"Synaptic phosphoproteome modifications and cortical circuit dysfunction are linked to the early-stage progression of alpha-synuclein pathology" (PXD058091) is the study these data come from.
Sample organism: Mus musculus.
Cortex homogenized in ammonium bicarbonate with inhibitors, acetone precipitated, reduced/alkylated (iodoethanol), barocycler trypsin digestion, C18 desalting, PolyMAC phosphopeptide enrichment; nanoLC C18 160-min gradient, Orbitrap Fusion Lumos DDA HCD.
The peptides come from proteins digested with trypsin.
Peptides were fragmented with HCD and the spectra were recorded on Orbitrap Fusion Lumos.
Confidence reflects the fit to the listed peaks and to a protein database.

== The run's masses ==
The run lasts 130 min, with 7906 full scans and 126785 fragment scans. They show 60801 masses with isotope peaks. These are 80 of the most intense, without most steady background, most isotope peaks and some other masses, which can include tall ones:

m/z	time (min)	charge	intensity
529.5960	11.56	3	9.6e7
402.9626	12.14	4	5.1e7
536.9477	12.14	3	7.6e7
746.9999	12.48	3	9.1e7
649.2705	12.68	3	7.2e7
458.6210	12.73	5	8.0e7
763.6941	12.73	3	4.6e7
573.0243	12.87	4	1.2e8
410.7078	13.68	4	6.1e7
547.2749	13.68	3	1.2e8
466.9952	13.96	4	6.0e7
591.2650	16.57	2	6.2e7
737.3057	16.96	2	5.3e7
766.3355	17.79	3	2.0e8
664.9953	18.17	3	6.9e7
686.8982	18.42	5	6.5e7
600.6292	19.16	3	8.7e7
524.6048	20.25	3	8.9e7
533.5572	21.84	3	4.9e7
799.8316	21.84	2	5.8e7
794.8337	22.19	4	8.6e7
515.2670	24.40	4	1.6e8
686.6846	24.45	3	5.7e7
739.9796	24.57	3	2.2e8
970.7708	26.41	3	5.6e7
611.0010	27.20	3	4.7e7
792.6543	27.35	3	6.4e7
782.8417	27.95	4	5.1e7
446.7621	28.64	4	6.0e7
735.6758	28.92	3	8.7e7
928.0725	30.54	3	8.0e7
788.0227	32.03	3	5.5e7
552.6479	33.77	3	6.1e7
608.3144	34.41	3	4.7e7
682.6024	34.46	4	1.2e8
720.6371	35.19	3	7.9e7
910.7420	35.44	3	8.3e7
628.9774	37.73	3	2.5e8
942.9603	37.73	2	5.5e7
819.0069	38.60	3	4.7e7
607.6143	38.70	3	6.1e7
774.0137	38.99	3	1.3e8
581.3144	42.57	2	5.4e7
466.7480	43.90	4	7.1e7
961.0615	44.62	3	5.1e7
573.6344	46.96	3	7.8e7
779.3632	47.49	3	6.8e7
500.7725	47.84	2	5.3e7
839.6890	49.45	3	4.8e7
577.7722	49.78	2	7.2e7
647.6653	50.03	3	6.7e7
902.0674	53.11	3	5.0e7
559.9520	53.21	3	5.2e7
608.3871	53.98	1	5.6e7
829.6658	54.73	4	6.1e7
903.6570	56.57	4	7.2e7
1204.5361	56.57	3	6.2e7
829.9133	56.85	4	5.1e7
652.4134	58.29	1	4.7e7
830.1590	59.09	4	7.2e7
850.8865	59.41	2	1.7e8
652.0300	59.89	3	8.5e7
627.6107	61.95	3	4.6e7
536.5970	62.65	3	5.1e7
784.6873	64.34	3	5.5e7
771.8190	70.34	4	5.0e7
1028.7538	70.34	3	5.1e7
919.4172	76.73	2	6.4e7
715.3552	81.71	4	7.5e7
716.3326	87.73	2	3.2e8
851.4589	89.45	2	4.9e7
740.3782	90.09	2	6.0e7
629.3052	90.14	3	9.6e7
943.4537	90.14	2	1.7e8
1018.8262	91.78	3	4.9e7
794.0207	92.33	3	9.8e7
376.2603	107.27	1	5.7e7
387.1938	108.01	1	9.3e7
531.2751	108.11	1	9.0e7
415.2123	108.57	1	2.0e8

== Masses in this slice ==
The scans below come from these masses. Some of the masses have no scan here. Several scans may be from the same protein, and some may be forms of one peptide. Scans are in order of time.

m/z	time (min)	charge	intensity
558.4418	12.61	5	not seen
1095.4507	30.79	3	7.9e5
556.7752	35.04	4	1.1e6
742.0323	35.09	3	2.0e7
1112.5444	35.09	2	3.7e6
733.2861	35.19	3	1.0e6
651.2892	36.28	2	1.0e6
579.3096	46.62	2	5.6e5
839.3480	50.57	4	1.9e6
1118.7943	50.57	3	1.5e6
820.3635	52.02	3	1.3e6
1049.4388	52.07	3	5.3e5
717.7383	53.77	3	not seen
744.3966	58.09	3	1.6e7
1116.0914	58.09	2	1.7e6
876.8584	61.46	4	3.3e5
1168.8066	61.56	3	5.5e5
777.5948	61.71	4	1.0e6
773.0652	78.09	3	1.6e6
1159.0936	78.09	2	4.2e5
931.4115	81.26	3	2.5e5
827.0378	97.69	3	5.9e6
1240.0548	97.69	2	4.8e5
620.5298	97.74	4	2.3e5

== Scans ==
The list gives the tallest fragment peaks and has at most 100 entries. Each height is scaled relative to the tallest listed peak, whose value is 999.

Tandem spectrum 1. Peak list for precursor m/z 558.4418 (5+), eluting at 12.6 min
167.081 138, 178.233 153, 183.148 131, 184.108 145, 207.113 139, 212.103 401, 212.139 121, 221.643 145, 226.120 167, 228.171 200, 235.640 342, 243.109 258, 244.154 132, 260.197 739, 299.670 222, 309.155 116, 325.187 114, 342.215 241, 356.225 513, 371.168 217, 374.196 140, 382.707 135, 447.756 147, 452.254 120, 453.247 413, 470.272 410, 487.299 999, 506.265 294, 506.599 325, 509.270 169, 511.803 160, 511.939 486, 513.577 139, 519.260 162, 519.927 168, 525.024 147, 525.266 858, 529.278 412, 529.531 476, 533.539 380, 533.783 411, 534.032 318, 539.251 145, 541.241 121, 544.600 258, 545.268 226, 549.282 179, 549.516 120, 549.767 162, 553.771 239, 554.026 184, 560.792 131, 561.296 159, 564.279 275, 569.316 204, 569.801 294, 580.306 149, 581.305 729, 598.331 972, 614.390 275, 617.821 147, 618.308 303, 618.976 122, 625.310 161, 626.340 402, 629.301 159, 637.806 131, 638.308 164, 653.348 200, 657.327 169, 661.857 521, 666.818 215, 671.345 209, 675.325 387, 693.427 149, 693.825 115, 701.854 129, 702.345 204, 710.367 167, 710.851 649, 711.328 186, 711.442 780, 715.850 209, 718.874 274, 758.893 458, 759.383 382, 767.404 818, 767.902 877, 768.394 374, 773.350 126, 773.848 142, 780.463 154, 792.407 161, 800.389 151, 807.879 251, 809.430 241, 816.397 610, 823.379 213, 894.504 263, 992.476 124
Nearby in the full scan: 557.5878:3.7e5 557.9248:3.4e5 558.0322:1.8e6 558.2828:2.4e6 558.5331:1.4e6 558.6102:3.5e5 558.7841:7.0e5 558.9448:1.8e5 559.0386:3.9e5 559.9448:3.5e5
Top candidate: no reliable match

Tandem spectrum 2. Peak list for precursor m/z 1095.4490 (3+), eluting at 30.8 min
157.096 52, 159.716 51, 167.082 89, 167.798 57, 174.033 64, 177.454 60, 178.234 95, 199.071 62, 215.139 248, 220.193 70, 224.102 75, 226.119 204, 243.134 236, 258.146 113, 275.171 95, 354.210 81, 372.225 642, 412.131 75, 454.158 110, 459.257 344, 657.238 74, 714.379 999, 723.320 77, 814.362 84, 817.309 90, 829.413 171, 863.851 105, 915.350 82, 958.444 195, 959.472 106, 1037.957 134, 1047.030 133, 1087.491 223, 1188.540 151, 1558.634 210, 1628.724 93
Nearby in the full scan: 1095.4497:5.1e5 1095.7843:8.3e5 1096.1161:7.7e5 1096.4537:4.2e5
Top candidate: ELVGDTGSQEGDNEQPS(ph)GSETEEDPSASPQK
Match confidence: 45%
Lower-ranked matches: ELVGDTGSQEGDNEQPSGS(ph)ETEEDPSASPQK 30%; ELVGDTGS(ph)QEGDNEQPSGSETEEDPSASPQK 5%
Localization is not certain.
Protein: Small integral membrane protein 13 (Smim13, E9Q942)
Labelled peaks, assuming the first: 157.096 int. VG | 215.139 a2 | 226.119 int. QP | 243.134 b2 | 258.146 y2-NH3 | 275.171 y2 | 372.225 y3 | 459.257 y4 | 714.379 y7 | 814.362 y16-H3PO4++ | 829.413 y8 | 958.444 y9 | 1087.491 y10 | 1188.540 y11

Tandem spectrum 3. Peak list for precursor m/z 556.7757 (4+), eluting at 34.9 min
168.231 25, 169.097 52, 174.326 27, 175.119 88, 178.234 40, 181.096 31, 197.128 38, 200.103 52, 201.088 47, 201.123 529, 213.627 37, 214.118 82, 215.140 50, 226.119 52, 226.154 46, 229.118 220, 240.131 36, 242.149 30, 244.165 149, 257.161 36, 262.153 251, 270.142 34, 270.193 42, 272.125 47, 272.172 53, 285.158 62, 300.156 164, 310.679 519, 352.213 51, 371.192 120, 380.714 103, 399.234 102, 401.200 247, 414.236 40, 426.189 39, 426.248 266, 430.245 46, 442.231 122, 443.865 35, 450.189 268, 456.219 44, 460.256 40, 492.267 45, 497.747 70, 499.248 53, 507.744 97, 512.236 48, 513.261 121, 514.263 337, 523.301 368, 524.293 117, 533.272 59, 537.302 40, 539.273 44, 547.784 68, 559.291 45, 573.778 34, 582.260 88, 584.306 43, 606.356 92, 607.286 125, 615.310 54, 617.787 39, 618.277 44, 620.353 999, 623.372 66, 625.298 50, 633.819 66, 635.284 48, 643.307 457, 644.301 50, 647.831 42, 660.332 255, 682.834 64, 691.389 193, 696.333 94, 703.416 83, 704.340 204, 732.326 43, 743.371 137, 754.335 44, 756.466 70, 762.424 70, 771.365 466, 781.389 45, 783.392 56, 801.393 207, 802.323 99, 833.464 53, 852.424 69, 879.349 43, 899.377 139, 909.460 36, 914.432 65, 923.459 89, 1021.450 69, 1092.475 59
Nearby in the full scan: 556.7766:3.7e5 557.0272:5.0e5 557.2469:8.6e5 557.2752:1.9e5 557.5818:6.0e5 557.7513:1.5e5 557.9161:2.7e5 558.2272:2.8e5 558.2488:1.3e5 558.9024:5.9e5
Top candidate: DLAAAAAQKS(ph)PSAEAAAPPPGPR
Match confidence: 85%
Lower-ranked matches: DLAAAAAQKSPS(ph)AEAAAPPPGPR 15%
Localization is not certain.
Protein: G protein-regulated inducer of neurite outgrowth 1 (Gprin1, Q3UNH4)
Labelled peaks, assuming the first: 175.119 y1 | 201.123 a2 | 213.627 y4++ | 214.118 int. AAA | 229.118 b2 | 262.153 y5++ | 272.125 int. AEA | 272.172 y2 | 285.158 int. AAAA | 300.156 b3 | 310.679 y6++ | 371.192 b4 | 399.234 int. AAQK | 414.236 a5 | 426.248 y4 | 442.231 b5 | 513.261 b6 | 523.301 y5 | 584.306 b7 | 620.353 y6 | 691.389 y7 | 762.424 y8 | 833.464 y9

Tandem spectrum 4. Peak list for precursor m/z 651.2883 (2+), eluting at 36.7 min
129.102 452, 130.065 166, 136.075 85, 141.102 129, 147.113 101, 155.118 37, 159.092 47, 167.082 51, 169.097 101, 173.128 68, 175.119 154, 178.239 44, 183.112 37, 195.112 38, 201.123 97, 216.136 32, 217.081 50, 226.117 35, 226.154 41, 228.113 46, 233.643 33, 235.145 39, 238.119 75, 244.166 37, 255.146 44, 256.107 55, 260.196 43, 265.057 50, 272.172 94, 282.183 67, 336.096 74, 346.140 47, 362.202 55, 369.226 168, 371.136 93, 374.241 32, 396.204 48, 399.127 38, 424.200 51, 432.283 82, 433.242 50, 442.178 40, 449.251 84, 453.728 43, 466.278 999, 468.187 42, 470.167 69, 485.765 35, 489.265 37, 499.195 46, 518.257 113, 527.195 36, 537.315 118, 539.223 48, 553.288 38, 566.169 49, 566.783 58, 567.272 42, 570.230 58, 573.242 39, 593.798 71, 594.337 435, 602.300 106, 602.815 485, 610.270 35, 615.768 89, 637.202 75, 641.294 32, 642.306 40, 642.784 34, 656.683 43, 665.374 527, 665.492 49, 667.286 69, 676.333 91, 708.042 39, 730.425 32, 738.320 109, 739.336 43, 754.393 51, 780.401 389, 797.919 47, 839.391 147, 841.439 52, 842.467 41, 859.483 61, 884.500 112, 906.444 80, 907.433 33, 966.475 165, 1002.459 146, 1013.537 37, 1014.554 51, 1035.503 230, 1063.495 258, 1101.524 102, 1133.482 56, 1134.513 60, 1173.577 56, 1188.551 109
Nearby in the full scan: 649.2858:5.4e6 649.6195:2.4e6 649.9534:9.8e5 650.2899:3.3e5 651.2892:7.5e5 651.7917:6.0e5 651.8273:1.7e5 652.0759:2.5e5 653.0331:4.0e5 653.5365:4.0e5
Top candidate: APS(ph)WDAGAPPPR
Match confidence: 99%
Lower-ranked matches: nothing close
Protein: G protein-regulated inducer of neurite outgrowth 1 (Gprin1, Q3UNH4)
Labelled peaks: 141.102 a2 | 159.092 imm W | 169.097 b2 | 175.119 y1 | 195.112 int. PP | 226.117 int. GAP | 238.119 b3-H3PO4 | 255.146 y2-NH3 | 265.057 int. PS(ph) | 272.172 y2 | 336.096 b3 | 369.226 y3 | 424.200 b4-H3PO4 | 449.251 y4-NH3 | 466.278 y4 | 518.257 y10-H3PO4++ | 537.315 y5 | 539.223 b5-H3PO4 | 566.169 int. PS(ph)WD | 566.783 y11-H3PO4++ | 594.337 y6 | 602.300 precursor-H3PO4++ | 615.768 y11++ | 637.202 b5 | 665.374 y7 | 667.286 b7-H3PO4 | 738.320 b8-H3PO4 | 780.401 y8 | 966.475 y9 | 1035.503 y10-H3PO4 | 1133.482 y10
Looks chimeric with: ISVYYNEATGGK (2+, m/z 651.32): 147.113 y1 | 201.123 b2 | 362.202 y4 | 433.242 y5 | 839.391 y8 | 1002.459 y9 | 1101.524 y10 | 1188.551 y11

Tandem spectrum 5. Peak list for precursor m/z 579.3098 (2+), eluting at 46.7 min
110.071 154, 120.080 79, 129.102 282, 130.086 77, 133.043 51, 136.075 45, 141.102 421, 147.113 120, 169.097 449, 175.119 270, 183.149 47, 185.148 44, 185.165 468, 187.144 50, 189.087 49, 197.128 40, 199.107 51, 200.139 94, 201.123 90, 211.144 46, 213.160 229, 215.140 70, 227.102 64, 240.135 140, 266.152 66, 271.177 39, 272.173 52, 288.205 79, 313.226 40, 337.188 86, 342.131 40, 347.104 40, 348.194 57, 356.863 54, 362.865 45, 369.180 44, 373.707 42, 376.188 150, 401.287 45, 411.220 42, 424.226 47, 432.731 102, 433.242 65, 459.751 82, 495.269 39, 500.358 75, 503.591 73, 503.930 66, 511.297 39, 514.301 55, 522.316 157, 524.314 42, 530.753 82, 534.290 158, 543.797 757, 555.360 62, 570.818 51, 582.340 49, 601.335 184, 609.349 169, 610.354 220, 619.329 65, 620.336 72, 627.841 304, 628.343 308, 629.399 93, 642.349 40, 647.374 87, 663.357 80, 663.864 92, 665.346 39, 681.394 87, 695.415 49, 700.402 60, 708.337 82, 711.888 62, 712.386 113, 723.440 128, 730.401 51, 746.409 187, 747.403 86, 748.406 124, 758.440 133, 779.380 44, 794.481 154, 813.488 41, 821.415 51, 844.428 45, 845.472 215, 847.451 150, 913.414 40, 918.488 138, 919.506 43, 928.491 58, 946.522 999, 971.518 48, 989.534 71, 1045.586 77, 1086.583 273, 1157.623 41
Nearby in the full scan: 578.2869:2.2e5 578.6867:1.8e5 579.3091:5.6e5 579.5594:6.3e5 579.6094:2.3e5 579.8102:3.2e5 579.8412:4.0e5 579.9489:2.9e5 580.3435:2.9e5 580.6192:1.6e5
Top candidate: APAATHSPLHR
Match confidence: 98%
Lower-ranked matches: nothing close
Protein: Sphingosine kinase 2 (Sphk2, Q9JIA7)
Labelled peaks: 110.071 imm H | 141.102 a2 | 169.097 b2 | 175.119 y1 | 240.135 b3 | 373.707 y6++ | 424.226 y7++ | 459.751 y8++ | 495.269 y9++ | 522.316 y4 | 543.797 y10++ | 609.349 y5 | 746.409 y6 | 847.451 y7 | 918.488 y8 | 971.518 y9-H2O | 989.534 y9 | 1086.583 y10 | 1157.623 precursor

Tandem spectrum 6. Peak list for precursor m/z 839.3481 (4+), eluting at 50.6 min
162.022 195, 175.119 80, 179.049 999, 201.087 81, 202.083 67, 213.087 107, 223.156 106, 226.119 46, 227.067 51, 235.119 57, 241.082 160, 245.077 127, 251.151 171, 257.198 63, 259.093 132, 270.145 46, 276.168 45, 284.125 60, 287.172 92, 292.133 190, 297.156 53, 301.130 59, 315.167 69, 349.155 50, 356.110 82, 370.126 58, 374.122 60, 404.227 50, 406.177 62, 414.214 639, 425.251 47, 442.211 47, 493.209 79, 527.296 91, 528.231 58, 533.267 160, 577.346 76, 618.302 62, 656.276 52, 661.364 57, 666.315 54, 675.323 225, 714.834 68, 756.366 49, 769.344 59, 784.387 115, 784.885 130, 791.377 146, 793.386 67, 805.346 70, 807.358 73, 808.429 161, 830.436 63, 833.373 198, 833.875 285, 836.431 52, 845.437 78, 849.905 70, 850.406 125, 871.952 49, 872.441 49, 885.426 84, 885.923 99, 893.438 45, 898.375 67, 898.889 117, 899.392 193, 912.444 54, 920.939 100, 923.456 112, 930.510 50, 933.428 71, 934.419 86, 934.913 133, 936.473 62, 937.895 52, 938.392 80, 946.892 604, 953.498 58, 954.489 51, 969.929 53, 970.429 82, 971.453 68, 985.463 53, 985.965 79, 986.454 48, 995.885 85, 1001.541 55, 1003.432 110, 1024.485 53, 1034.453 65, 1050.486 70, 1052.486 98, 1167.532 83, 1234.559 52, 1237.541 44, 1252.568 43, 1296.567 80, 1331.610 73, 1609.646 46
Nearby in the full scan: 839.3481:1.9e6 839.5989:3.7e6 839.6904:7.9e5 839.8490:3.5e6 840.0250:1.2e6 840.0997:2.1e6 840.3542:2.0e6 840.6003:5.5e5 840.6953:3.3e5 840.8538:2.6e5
Top candidate: KKS(ph)PAT(ph)PQAKPDGAAGMAAEEEEDEYSGGLC(cam)
Match confidence: 99%
Lower-ranked matches: nothing close
Protein: Gamma-soluble NSF attachment protein (Napg, Q9CWZ7)
Labelled peaks: 179.049 y1 | 202.083 int. SGG | 257.198 b2 | 292.133 y2 | 297.156 int. PQA | 315.167 int. SGGL | 349.155 y3 | 356.110 int. EED-H2O | 374.122 int. EED | 406.177 y4 | 425.251 int. PQAK | 493.209 y5 | 656.276 y6 | 675.323 b6-H3PO4 | 769.344 b14++ | 784.387 b16-H3PO4++ | 784.885 b16-H3PO4++ 13C | 833.373 b16++ | 833.875 b16++ 13C | 849.905 b17-H3PO4++ | 850.406 b17-H3PO4++ 13C | 885.426 b18-H3PO4++ | 885.923 b18-H3PO4++ 13C | 898.889 b17++ | 899.392 b17++ 13C | 920.939 b19-H3PO4++ | 934.419 b18++ | 934.913 b18++ 13C | 969.929 b19++ | 970.429 b19++ 13C | 985.463 b20-H3PO4++ | 985.965 b20-H3PO4++ 13C | 1034.453 b20++

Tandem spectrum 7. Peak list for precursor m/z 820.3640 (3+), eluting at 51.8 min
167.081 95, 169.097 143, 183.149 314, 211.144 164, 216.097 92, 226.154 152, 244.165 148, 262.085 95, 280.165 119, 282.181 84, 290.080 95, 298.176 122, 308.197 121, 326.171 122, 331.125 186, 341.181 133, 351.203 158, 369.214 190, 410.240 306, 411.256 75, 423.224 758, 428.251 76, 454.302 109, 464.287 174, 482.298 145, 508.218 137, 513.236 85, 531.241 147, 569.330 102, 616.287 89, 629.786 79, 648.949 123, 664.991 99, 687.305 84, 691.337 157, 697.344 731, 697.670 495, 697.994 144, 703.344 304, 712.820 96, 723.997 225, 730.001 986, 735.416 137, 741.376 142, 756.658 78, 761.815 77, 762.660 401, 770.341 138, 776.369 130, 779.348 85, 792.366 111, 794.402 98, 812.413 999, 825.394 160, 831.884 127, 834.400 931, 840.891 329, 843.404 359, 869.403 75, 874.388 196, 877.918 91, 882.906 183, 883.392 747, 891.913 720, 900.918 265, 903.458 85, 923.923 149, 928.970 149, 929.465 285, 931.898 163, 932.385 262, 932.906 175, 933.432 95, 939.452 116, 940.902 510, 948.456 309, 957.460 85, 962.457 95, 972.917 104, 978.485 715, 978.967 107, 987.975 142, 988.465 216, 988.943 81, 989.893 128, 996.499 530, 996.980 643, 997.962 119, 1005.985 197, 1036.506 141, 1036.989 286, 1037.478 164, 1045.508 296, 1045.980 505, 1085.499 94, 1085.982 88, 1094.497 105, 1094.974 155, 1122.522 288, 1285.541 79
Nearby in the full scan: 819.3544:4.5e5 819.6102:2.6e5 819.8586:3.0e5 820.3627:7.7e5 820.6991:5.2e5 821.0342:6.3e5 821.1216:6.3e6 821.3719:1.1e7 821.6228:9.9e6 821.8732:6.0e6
Top candidate: C(cam)ENT(ph)PLIGRESPPPSYTSSMR
Match confidence: 40%
Lower-ranked matches: C(cam)ENTPLIGRES(ph)PPPSYTSSMR 15%
Localization is not certain.
Protein: Protein tweety homolog 3 (Ttyh3, Q6P5F7), if the peptide is right
Labelled peaks, assuming the first: 262.085 a2 | 290.080 b2 | 513.236 y9++ | 776.369 y14++ | 928.970 y17-H2O++ | 929.465 y17-NH3++ | 1036.506 y19-H3PO4++ | 1085.499 y19++ | 1122.522 y10

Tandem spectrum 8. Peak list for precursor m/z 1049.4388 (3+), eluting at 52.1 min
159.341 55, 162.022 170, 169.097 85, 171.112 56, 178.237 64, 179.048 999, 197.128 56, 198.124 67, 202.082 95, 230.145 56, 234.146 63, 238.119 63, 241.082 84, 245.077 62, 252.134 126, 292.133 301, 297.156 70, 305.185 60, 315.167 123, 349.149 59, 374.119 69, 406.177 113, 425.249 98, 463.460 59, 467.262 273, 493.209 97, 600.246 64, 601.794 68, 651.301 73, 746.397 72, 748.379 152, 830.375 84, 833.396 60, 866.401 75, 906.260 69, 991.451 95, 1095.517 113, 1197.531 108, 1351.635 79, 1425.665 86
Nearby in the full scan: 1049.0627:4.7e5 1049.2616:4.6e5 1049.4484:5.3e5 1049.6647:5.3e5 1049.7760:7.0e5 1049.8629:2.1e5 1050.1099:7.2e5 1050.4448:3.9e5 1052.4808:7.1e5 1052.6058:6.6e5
Against scan 6, this peptide measures about 208.07 Da lighter. Recurring here: that scan's y1, y2, y3, y4 and y5. Moved by the same mass, divided by the ion's charge: that scan's b18++ to 830.375 (b17++ here).
Top candidate: KS(ph)PATPQAKPDGAAGMAAEEEEDEYSGGLC(cam)
Match confidence: 65%
Lower-ranked matches: KSPAT(ph)PQAKPDGAAGMAAEEEEDEYSGGLC(cam) 25%
Localization is not certain.
Protein: Gamma-soluble NSF attachment protein (Napg, Q9CWZ7)
Labelled peaks, assuming the first: 169.097 int. PA | 171.112 int. GL | 179.048 y1 | 198.124 b2-H3PO4 | 202.082 int. SGG | 245.077 int. ED | 292.133 y2 | 297.156 int. PQA | 315.167 int. SGGL | 349.149 y3 | 374.119 int. EED | 406.177 y4 | 425.249 int. PQAK | 467.262 b5-H3PO4 | 493.209 y5 | 830.375 b17++

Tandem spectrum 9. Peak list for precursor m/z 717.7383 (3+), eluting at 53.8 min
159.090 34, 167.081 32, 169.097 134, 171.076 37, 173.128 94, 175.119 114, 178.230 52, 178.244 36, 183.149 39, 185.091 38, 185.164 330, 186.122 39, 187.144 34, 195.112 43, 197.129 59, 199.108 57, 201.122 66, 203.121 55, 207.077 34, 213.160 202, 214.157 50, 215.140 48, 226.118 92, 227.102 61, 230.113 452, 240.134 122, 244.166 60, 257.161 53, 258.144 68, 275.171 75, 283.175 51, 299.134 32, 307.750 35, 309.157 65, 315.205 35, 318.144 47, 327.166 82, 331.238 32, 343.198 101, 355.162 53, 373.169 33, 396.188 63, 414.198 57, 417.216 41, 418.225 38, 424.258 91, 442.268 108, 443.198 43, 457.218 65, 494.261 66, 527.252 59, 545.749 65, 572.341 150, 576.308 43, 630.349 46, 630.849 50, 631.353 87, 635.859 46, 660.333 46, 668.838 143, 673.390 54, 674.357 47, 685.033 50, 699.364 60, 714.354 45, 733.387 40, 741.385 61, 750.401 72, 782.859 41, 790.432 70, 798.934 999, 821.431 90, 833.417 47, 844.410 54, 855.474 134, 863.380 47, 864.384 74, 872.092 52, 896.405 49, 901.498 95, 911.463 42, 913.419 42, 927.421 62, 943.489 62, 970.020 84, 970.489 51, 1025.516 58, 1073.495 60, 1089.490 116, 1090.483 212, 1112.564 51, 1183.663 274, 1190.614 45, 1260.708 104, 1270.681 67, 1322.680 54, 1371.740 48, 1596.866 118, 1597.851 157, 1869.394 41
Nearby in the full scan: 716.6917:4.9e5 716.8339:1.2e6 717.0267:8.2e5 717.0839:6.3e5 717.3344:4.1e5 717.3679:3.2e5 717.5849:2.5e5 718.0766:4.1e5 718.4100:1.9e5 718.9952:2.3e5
Top candidate: VITQIPGATSPGKVETPSLQK
Match confidence: 99%
Lower-ranked matches: nothing close
Protein: G protein-regulated inducer of neurite outgrowth 1 (Gprin1, Q3UNH4)
Labelled peaks: 185.164 a2 | 213.160 b2 | 226.118 int. PGA | 230.113 int. GAT | 257.161 y2-H2O | 258.144 y2-NH3 | 275.171 y2 | 283.175 int. PGK | 327.166 int. PGAT | 343.198 int. ITQ | 414.198 int. PGATS | 424.258 b4-H2O | 442.268 b4 | 572.341 y5 | 635.859 y12++ | 673.390 y6 | 750.401 y15++ | 790.432 b16++ | 798.934 y16++ | 855.474 y17++ | 901.498 y8 | 970.020 y19++ | 1183.663 y11 | 1270.681 y12 | 1371.740 y13 | 1596.866 y16

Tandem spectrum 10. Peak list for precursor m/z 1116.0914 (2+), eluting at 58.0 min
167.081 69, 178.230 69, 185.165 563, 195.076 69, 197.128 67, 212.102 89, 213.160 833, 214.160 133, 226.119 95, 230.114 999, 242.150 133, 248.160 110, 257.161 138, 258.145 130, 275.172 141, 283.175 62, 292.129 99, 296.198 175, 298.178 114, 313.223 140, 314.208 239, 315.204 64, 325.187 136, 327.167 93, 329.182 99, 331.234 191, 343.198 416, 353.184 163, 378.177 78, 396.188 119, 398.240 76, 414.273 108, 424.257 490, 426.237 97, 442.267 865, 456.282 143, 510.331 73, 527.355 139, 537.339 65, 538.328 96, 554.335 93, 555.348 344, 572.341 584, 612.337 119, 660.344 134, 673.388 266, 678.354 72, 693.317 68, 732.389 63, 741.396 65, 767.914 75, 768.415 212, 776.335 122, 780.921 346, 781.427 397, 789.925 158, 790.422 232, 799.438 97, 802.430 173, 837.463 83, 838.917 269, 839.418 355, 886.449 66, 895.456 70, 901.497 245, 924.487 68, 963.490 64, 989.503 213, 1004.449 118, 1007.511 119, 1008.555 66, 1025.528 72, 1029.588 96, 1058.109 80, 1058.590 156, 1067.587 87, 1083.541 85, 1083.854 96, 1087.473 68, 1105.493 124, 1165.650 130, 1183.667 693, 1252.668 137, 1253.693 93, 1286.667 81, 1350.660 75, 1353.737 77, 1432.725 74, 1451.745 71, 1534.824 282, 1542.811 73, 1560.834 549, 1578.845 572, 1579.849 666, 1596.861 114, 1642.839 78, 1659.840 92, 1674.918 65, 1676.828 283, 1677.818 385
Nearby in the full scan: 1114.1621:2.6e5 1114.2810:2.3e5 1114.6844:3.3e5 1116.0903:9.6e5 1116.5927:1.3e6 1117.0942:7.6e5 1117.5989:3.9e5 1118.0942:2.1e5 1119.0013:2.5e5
Relative to scan 9, the neutral mass is about 79.98 Da heavier. Recurring here: that scan's b2, b4, y2, y5, y6, y8 and y11. Shifted by that mass, divided by the ion's charge: that scan's y12 to 1350.660, y16 to 1676.828, y16++ to 838.917, y17++ to 895.456.
Top candidate: VITQIPGATS(ph)PGKVETPSLQK
Match confidence: 95%
Lower-ranked matches: nothing close
Protein: G protein-regulated inducer of neurite outgrowth 1 (Gprin1, Q3UNH4)
Labelled peaks: 185.165 a2 | 212.102 int. TQ-H2O | 213.160 b2 | 226.119 int. PGA | 230.114 int. TQ | 242.150 int. QI | 257.161 y2-H2O | 258.145 y2-NH3 | 275.172 y2 | 283.175 int. PGK | 296.198 b3-H2O | 298.178 int. PSL | 314.208 b3 | 325.187 int. ITQ-H2O | 327.167 int. PGAT | 329.182 int. SLQ | 343.198 int. ITQ | 414.273 a4 | 424.257 b4-H2O | 426.237 int. PSLQ | 442.267 b4 | 456.282 int. ITQI | 527.355 a5 | 537.339 b5-H2O | 538.328 b5-NH3 | 554.335 y5-H2O | 555.348 b5 | 572.341 y5 | 612.337 int. PGKVET | 673.388 y6 | 741.396 y15-H3PO4++ | 781.427 b16-H3PO4++ | 789.925 y16-H3PO4++ | 790.422 y16-H3PO4++ 13C | 802.430 y7 | 838.917 y16++ | 839.418 y16++ 13C | 886.449 y17-H2O++ | 895.456 y17++ | 901.497 y8 | 1029.588 y9 | 1165.650 y11-H2O | 1183.667 y11 | 1350.660 y12 | 1353.737 y13-H3PO4 | 1578.845 y16-H3PO4 | 1579.849 y16-H3PO4 13C | 1659.840 b16 | 1676.828 y16 | 1677.818 y16 13C

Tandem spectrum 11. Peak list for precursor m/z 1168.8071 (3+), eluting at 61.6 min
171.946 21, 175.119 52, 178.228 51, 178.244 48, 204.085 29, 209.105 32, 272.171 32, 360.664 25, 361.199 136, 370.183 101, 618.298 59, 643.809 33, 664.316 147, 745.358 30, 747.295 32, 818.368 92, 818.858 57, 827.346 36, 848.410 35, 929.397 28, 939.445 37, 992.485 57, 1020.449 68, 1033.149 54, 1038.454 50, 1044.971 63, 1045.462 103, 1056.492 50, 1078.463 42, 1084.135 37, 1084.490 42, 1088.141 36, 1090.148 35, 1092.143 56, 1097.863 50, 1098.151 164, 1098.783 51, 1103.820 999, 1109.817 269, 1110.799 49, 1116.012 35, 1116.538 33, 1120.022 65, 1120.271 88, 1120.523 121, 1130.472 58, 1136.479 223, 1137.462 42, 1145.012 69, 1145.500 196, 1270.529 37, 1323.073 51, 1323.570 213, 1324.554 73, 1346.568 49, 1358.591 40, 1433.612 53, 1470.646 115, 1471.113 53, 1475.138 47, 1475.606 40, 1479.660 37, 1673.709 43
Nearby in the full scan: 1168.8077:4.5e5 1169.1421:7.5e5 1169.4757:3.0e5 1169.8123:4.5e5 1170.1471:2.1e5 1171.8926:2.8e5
Top candidate: S(ph)GSRPQS(ph)PSGDAESRGDAAVYC(cam)YQAEAGEWR
Match confidence: 55%
Lower-ranked matches: SGS(ph)RPQS(ph)PSGDAESRGDAAVYC(cam)YQAEAGEWR 25%
Localization is not certain.
Protein: Kelch repeat and BTB domain-containing protein 11 (Kbtbd11, Q8BNW9), if the peptide is right
Labelled peaks, assuming the first: 175.119 y1 | 361.199 y2 | 370.183 b4-H3PO4 | 618.298 y5 | 818.368 y7 | 929.397 y8-NH3 | 1044.971 y18++ | 1136.479 y20-NH3++ | 1145.012 y20++ | 1323.073 y24++ | 1673.709 y14

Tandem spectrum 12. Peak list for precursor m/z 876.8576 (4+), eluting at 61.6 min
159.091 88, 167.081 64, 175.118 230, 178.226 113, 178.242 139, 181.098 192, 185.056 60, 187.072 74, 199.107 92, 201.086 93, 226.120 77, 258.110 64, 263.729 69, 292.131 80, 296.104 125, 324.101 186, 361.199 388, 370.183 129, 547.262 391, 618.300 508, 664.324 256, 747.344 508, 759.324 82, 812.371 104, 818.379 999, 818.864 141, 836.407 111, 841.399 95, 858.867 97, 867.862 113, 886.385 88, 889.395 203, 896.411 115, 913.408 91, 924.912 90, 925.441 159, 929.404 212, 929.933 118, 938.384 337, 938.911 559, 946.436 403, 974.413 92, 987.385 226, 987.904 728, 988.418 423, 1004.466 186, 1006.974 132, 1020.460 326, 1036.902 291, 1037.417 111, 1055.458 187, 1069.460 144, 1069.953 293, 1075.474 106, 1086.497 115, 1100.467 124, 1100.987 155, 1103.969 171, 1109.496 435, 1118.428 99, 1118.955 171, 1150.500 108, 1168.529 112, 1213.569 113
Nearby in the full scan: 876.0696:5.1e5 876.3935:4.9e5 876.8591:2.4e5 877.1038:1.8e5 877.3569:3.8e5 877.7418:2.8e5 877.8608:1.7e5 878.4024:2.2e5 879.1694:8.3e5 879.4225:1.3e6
Top candidate: SGS(ph)RPQS(ph)PSGDAESRGDAAVYC(cam)YQAEAGEWR
Match confidence: 45%
Lower-ranked matches: S(ph)GSRPQS(ph)PSGDAESRGDAAVYC(cam)YQAEAGEWR 20%; SGS(ph)RPQSPSGDAES(ph)RGDAAVYC(cam)YQAEAGEWR 5%; SGSRPQS(ph)PSGDAES(ph)RGDAAVYC(cam)YQAEAGEWR 5%
Localization is not certain.
Protein: Kelch repeat and BTB domain-containing protein 11 (Kbtbd11, Q8BNW9), if the peptide is right
Labelled peaks, assuming the first: 159.091 imm W | 175.118 y1 | 187.072 int. DA | 201.086 int. AE | 226.120 int. PQ | 258.110 int. DAA | 292.131 int. YQ | 296.104 int. YC(cam)-CO | 324.101 int. YC(cam) | 361.199 y2 | 370.183 b4-H3PO4 | 547.262 y4 | 618.300 y5 | 747.344 y6 | 818.379 y7 | 886.385 y15-NH3++ | 929.404 y8-NH3 | 938.384 b19-H3PO4++ | 946.436 y8 | 987.385 b19++ | 987.904 b20-H3PO4++ | 1036.902 b20++ | 1069.460 b21-H3PO4++ | 1069.953 b21-H3PO4++ 13C | 1100.467 y19-H2O++ | 1100.987 y19-NH3++ | 1109.496 y9 | 1118.428 b21++

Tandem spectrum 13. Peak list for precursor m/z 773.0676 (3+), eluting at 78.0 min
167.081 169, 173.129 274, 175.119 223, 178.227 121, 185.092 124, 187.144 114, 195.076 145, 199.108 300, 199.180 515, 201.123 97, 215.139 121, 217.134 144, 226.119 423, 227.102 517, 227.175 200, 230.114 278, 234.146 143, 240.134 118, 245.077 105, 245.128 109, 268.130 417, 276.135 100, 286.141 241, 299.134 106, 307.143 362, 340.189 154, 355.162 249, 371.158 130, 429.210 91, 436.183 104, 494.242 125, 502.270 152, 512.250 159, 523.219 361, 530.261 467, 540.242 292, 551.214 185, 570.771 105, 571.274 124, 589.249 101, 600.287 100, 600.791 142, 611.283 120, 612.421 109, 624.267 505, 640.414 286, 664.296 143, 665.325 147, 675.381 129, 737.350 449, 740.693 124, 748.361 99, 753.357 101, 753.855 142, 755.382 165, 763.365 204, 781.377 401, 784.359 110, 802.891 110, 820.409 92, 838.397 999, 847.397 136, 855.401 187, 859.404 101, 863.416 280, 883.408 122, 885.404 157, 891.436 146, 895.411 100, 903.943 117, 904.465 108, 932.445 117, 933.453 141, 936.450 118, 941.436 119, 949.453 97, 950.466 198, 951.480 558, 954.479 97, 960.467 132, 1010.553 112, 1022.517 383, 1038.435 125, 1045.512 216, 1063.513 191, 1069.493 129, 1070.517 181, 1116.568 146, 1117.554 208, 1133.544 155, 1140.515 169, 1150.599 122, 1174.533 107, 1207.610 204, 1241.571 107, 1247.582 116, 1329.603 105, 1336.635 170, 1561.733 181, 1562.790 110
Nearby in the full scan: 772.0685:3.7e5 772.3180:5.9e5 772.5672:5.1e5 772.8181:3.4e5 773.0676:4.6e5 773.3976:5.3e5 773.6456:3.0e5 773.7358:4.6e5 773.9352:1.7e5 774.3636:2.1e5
Top candidate: IIPSTPFPQEGQALTLTC(cam)ESK
Match confidence: 99%
Lower-ranked matches: nothing close
Protein: Cell adhesion molecule 2 (Cadm2, Q8BLQ9)
Labelled peaks: 199.180 a2 | 227.175 b2 | 234.146 y2 | 268.130 int. PST-H2O | 286.141 int. PST | 355.162 int. PQE | 523.219 y4 | 530.261 int. PSTPF | 540.242 int. PQEGQ | 611.283 int. PQEGQA | 624.267 y5 | 665.325 y18+++ | 737.350 y6 | 781.377 y14++ | 838.397 y7 | 933.453 y8-H2O | 951.480 y8 | 1022.517 y9 | 1133.544 y10-NH3 | 1150.599 y10 | 1207.610 y11 | 1336.635 y12 | 1561.733 y14

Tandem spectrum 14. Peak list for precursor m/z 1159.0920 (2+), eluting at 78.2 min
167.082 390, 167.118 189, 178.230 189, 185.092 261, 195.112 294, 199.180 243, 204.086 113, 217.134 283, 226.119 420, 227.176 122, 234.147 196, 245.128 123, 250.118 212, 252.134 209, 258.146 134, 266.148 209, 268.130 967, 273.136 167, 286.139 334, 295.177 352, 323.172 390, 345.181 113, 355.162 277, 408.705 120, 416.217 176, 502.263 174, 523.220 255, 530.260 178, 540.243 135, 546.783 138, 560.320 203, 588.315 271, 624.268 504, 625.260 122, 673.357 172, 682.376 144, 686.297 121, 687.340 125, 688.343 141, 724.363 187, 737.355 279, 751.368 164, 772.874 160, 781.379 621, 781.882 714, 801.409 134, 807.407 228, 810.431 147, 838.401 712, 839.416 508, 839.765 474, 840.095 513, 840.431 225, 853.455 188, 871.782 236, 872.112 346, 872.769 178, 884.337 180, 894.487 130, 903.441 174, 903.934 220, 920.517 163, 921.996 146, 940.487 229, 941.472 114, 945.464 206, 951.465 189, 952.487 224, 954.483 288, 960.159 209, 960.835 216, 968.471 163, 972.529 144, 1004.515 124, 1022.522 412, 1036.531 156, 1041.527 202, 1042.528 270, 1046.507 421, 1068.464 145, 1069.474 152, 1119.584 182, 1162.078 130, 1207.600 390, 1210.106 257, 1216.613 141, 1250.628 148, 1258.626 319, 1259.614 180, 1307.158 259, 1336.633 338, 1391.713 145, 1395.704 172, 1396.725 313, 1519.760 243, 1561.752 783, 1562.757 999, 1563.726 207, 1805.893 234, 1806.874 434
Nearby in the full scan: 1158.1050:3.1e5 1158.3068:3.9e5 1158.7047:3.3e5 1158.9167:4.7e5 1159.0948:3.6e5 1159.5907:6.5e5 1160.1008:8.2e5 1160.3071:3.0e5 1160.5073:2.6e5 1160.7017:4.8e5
The same neutral mass as scan 13, in a different charge state and at about the same time. Shared peaks include that scan's y5, y6, y7, y9, y11, y12, y14 and y14++.
Top candidate: IIPSTPFPQEGQALTLTC(cam)ESK
Match confidence: 99%
Lower-ranked matches: nothing close
Protein: Cell adhesion molecule 2 (Cadm2, Q8BLQ9)
Labelled peaks: 199.180 a2 | 227.176 b2 | 234.147 y2 | 268.130 int. PST-H2O | 286.139 int. PST | 345.181 y3-H2O | 355.162 int. PQE | 523.220 y4 | 530.260 int. PSTPF | 540.243 int. PQEGQ | 624.268 y5 | 737.355 y6 | 772.874 y14-NH3++ | 781.379 y14++ | 781.882 y14++ 13C | 838.401 y7 | 903.441 y16++ | 945.464 y17-NH3++ | 1004.515 y9-H2O | 1022.522 y9 | 1207.600 y11 | 1336.633 y12 | 1561.752 y14 | 1562.757 y14 13C | 1805.893 y16

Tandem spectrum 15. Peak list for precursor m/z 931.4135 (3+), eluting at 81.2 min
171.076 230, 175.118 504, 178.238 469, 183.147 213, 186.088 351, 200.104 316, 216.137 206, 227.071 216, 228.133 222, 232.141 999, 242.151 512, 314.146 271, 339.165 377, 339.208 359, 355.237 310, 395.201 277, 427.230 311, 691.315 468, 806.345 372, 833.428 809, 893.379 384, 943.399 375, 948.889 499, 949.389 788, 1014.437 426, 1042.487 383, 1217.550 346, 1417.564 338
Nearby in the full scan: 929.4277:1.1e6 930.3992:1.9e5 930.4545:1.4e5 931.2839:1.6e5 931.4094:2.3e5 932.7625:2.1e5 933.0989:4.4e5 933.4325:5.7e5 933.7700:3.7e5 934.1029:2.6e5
Top candidate: GAANLQLIQALS(ph)DSEEEHDSAWDGR
Match confidence: 80%
Lower-ranked matches: GAANLQLIQALSDS(ph)EEEHDSAWDGR 5%
Localization is not certain.
Protein: DDB1- and CUL4-associated factor 11 (Dcaf11, Q91VU6)
Labelled peaks, assuming the first: 175.118 y1 | 200.104 b3 | 232.141 y2 | 314.146 b4 | 355.237 int. LQL | 427.230 b5 | 691.315 y6 | 806.345 y7 | 893.379 y16-H3PO4++ | 943.399 y8 | 1417.564 y12

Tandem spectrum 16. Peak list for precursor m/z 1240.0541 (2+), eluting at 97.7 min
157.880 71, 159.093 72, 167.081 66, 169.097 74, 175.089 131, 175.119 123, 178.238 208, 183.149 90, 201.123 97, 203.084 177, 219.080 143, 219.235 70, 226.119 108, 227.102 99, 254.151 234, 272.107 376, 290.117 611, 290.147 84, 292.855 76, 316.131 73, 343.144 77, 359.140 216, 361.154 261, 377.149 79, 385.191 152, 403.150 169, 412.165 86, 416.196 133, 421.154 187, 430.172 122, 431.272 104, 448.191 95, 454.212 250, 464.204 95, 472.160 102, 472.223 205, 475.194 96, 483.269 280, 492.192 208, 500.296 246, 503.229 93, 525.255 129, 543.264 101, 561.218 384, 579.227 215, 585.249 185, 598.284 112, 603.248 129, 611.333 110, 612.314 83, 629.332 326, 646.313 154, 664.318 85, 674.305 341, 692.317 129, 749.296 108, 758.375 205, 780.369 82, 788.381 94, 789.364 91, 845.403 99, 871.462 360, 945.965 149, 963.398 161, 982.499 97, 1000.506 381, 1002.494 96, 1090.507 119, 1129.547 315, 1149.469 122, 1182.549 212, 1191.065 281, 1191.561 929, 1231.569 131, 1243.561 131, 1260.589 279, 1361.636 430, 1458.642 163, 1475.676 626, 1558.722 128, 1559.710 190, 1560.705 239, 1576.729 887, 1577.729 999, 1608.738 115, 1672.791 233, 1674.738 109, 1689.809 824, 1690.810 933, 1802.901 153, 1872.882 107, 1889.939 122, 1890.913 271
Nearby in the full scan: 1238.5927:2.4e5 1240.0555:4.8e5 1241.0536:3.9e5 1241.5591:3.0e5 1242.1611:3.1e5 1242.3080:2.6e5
Top candidate: AMSMASILTNTMEELEES(ph)RQK
Match confidence: 99%
Lower-ranked matches: nothing close
Protein: Sodium channel protein type 2 subunit alpha (Scn2a, B1AWN6)
Labelled peaks: 175.089 a2 | 201.123 int. SI | 203.084 b2 | 219.080 int. MS | 272.107 b3-H2O | 290.117 b3 | 377.149 int. SMAS | 403.150 b4-H2O | 421.154 b4 | 431.272 y3 | 492.192 b5 | 500.296 y4-H3PO4 | 561.218 b6-H2O | 579.227 b6 | 629.332 y5-H3PO4 | 664.318 a7 | 674.305 b7-H2O | 692.317 b7 | 758.375 y6-H3PO4 | 845.403 y14-H3PO4++ | 871.462 y7-H3PO4 | 1000.506 y8-H3PO4 | 1129.547 y9-H3PO4 | 1191.065 precursor-H3PO4++ | 1260.589 y10-H3PO4 | 1361.636 y11-H3PO4 | 1475.676 y12-H3PO4 | 1576.729 y13-H3PO4 | 1577.729 y13-H3PO4 13C | 1689.809 y14-H3PO4 | 1690.810 y14-H3PO4 13C | 1802.901 y15-H3PO4 | 1889.939 y16-H3PO4

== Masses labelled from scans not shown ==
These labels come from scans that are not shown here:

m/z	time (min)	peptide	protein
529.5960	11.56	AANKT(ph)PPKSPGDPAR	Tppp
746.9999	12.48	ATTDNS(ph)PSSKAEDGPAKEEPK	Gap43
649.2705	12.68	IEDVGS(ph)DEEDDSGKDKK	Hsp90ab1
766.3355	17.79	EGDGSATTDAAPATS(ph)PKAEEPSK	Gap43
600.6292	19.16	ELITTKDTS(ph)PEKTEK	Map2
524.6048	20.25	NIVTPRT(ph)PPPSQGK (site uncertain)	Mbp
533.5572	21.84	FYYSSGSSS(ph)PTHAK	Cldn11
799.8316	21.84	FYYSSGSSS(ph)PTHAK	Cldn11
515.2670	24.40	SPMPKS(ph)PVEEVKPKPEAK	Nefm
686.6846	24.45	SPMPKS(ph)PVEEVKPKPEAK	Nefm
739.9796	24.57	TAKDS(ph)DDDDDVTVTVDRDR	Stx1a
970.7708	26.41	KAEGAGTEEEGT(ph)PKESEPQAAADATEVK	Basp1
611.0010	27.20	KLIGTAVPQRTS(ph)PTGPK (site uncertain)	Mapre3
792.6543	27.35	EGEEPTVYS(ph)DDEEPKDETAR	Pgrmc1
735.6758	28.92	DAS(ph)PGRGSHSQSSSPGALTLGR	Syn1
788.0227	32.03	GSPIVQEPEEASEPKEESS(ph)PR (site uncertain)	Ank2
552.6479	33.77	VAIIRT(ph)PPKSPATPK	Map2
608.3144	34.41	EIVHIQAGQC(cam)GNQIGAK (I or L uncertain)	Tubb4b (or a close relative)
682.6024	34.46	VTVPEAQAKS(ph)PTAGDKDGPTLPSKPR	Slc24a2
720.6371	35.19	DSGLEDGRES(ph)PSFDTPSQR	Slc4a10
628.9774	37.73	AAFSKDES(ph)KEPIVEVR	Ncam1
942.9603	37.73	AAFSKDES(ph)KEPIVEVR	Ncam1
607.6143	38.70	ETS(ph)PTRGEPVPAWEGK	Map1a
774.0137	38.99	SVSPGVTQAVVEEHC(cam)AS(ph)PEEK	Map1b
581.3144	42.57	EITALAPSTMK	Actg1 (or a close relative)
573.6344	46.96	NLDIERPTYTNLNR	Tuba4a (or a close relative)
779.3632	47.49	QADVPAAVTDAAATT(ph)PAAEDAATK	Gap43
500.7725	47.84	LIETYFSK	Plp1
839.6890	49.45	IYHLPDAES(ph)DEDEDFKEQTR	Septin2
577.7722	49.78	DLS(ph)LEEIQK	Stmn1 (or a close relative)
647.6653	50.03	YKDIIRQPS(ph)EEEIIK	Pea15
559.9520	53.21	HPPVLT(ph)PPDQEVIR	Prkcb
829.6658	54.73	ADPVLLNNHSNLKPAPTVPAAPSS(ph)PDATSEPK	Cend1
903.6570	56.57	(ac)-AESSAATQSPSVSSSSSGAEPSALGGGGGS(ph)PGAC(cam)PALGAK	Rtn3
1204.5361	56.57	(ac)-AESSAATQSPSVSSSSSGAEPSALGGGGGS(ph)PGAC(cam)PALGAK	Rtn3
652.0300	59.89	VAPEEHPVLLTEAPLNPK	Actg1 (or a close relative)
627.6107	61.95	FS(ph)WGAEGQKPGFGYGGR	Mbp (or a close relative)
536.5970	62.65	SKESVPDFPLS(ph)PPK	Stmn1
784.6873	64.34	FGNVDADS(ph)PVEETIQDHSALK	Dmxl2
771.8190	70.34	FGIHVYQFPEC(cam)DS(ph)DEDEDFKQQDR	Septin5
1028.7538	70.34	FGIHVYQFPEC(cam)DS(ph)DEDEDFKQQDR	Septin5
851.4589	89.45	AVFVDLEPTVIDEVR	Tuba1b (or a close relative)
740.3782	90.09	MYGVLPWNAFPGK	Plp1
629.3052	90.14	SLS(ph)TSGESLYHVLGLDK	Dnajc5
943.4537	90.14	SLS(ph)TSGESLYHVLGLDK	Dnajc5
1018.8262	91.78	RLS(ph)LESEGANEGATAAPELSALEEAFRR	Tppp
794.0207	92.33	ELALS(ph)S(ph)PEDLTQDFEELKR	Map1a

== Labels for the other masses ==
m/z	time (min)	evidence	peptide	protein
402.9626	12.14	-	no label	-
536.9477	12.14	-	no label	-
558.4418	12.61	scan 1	no label	-
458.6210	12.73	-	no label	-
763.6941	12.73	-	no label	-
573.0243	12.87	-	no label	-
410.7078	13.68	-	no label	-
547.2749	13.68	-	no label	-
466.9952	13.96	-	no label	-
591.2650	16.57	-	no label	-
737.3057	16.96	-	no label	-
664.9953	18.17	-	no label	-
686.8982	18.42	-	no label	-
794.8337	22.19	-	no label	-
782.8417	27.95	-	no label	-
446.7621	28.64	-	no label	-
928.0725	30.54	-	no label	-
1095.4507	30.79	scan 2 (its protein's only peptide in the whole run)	ELVGDTGSQEGDNEQPS(ph)GSETEEDPSASPQK (site uncertain)	Smim13 (rests on one peptide)
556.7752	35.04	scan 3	DLAAAAAQKS(ph)PSAEAAAPPPGPR (site uncertain)	Gprin1
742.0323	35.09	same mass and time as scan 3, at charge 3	DLAAAAAQKS(ph)PSAEAAAPPPGPR (site uncertain)	Gprin1
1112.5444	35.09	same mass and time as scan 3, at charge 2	DLAAAAAQKS(ph)PSAEAAAPPPGPR (site uncertain)	Gprin1
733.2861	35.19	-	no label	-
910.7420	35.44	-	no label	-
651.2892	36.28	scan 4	APS(ph)WDAGAPPPR	Gprin1
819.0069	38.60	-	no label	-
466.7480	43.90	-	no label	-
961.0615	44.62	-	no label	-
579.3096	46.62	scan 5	APAATHSPLHR	Sphk2
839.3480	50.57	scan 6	KKS(ph)PAT(ph)PQAKPDGAAGMAAEEEEDEYSGGLC(cam)	Napg
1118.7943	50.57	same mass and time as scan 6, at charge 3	KKS(ph)PAT(ph)PQAKPDGAAGMAAEEEEDEYSGGLC(cam)	Napg
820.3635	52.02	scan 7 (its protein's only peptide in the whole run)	C(cam)ENT(ph)PLIGRESPPPSYTSSMR (only a guess)	Ttyh3, if the peptide is right (rests on one peptide)
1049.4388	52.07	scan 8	KS(ph)PATPQAKPDGAAGMAAEEEEDEYSGGLC(cam) (site uncertain)	Napg
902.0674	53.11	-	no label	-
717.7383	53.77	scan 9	VITQIPGATSPGKVETPSLQK	Gprin1
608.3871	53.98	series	likely a PEG-type polymer or detergent, in a series 44.026 Da apart in neutral mass	-
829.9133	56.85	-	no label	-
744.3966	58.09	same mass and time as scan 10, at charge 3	VITQIPGATS(ph)PGKVETPSLQK	Gprin1
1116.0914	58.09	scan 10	VITQIPGATS(ph)PGKVETPSLQK	Gprin1
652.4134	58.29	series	likely a PEG-type polymer or detergent, in a series 44.026 Da apart in neutral mass	-
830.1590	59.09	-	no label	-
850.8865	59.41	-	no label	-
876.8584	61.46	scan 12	SGS(ph)RPQS(ph)PSGDAESRGDAAVYC(cam)YQAEAGEWR (only a guess)	Kbtbd11, if the peptide is right
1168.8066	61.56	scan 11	S(ph)GSRPQS(ph)PSGDAESRGDAAVYC(cam)YQAEAGEWR (uncertain)	Kbtbd11, if the peptide is right
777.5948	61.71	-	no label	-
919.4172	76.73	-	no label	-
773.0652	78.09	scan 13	IIPSTPFPQEGQALTLTC(cam)ESK	Cadm2
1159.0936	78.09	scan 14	IIPSTPFPQEGQALTLTC(cam)ESK	Cadm2
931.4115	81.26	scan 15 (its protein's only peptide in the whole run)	GAANLQLIQALS(ph)DSEEEHDSAWDGR (site uncertain)	Dcaf11 (rests on one peptide)
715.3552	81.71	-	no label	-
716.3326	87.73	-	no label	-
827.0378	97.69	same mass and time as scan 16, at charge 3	AMSMASILTNTMEELEES(ph)RQK	Scn2a
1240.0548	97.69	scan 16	AMSMASILTNTMEELEES(ph)RQK	Scn2a
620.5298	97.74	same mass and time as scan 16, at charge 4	AMSMASILTNTMEELEES(ph)RQK	Scn2a
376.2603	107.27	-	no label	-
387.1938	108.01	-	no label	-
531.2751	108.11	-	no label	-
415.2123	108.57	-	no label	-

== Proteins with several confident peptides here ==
- Scans 3, 4, 9 and 10: 3 peptides of G protein-regulated inducer of neurite outgrowth 1 (Gprin1, Q3UNH4). These scans cover residues 567-587, 682-704 and 712-723 of its 932 residues.
- Scans 6 and 8: 2 peptides of Gamma-soluble NSF attachment protein (Napg, Q9CWZ7). These scans cover residues 282-312 of its 312 residues.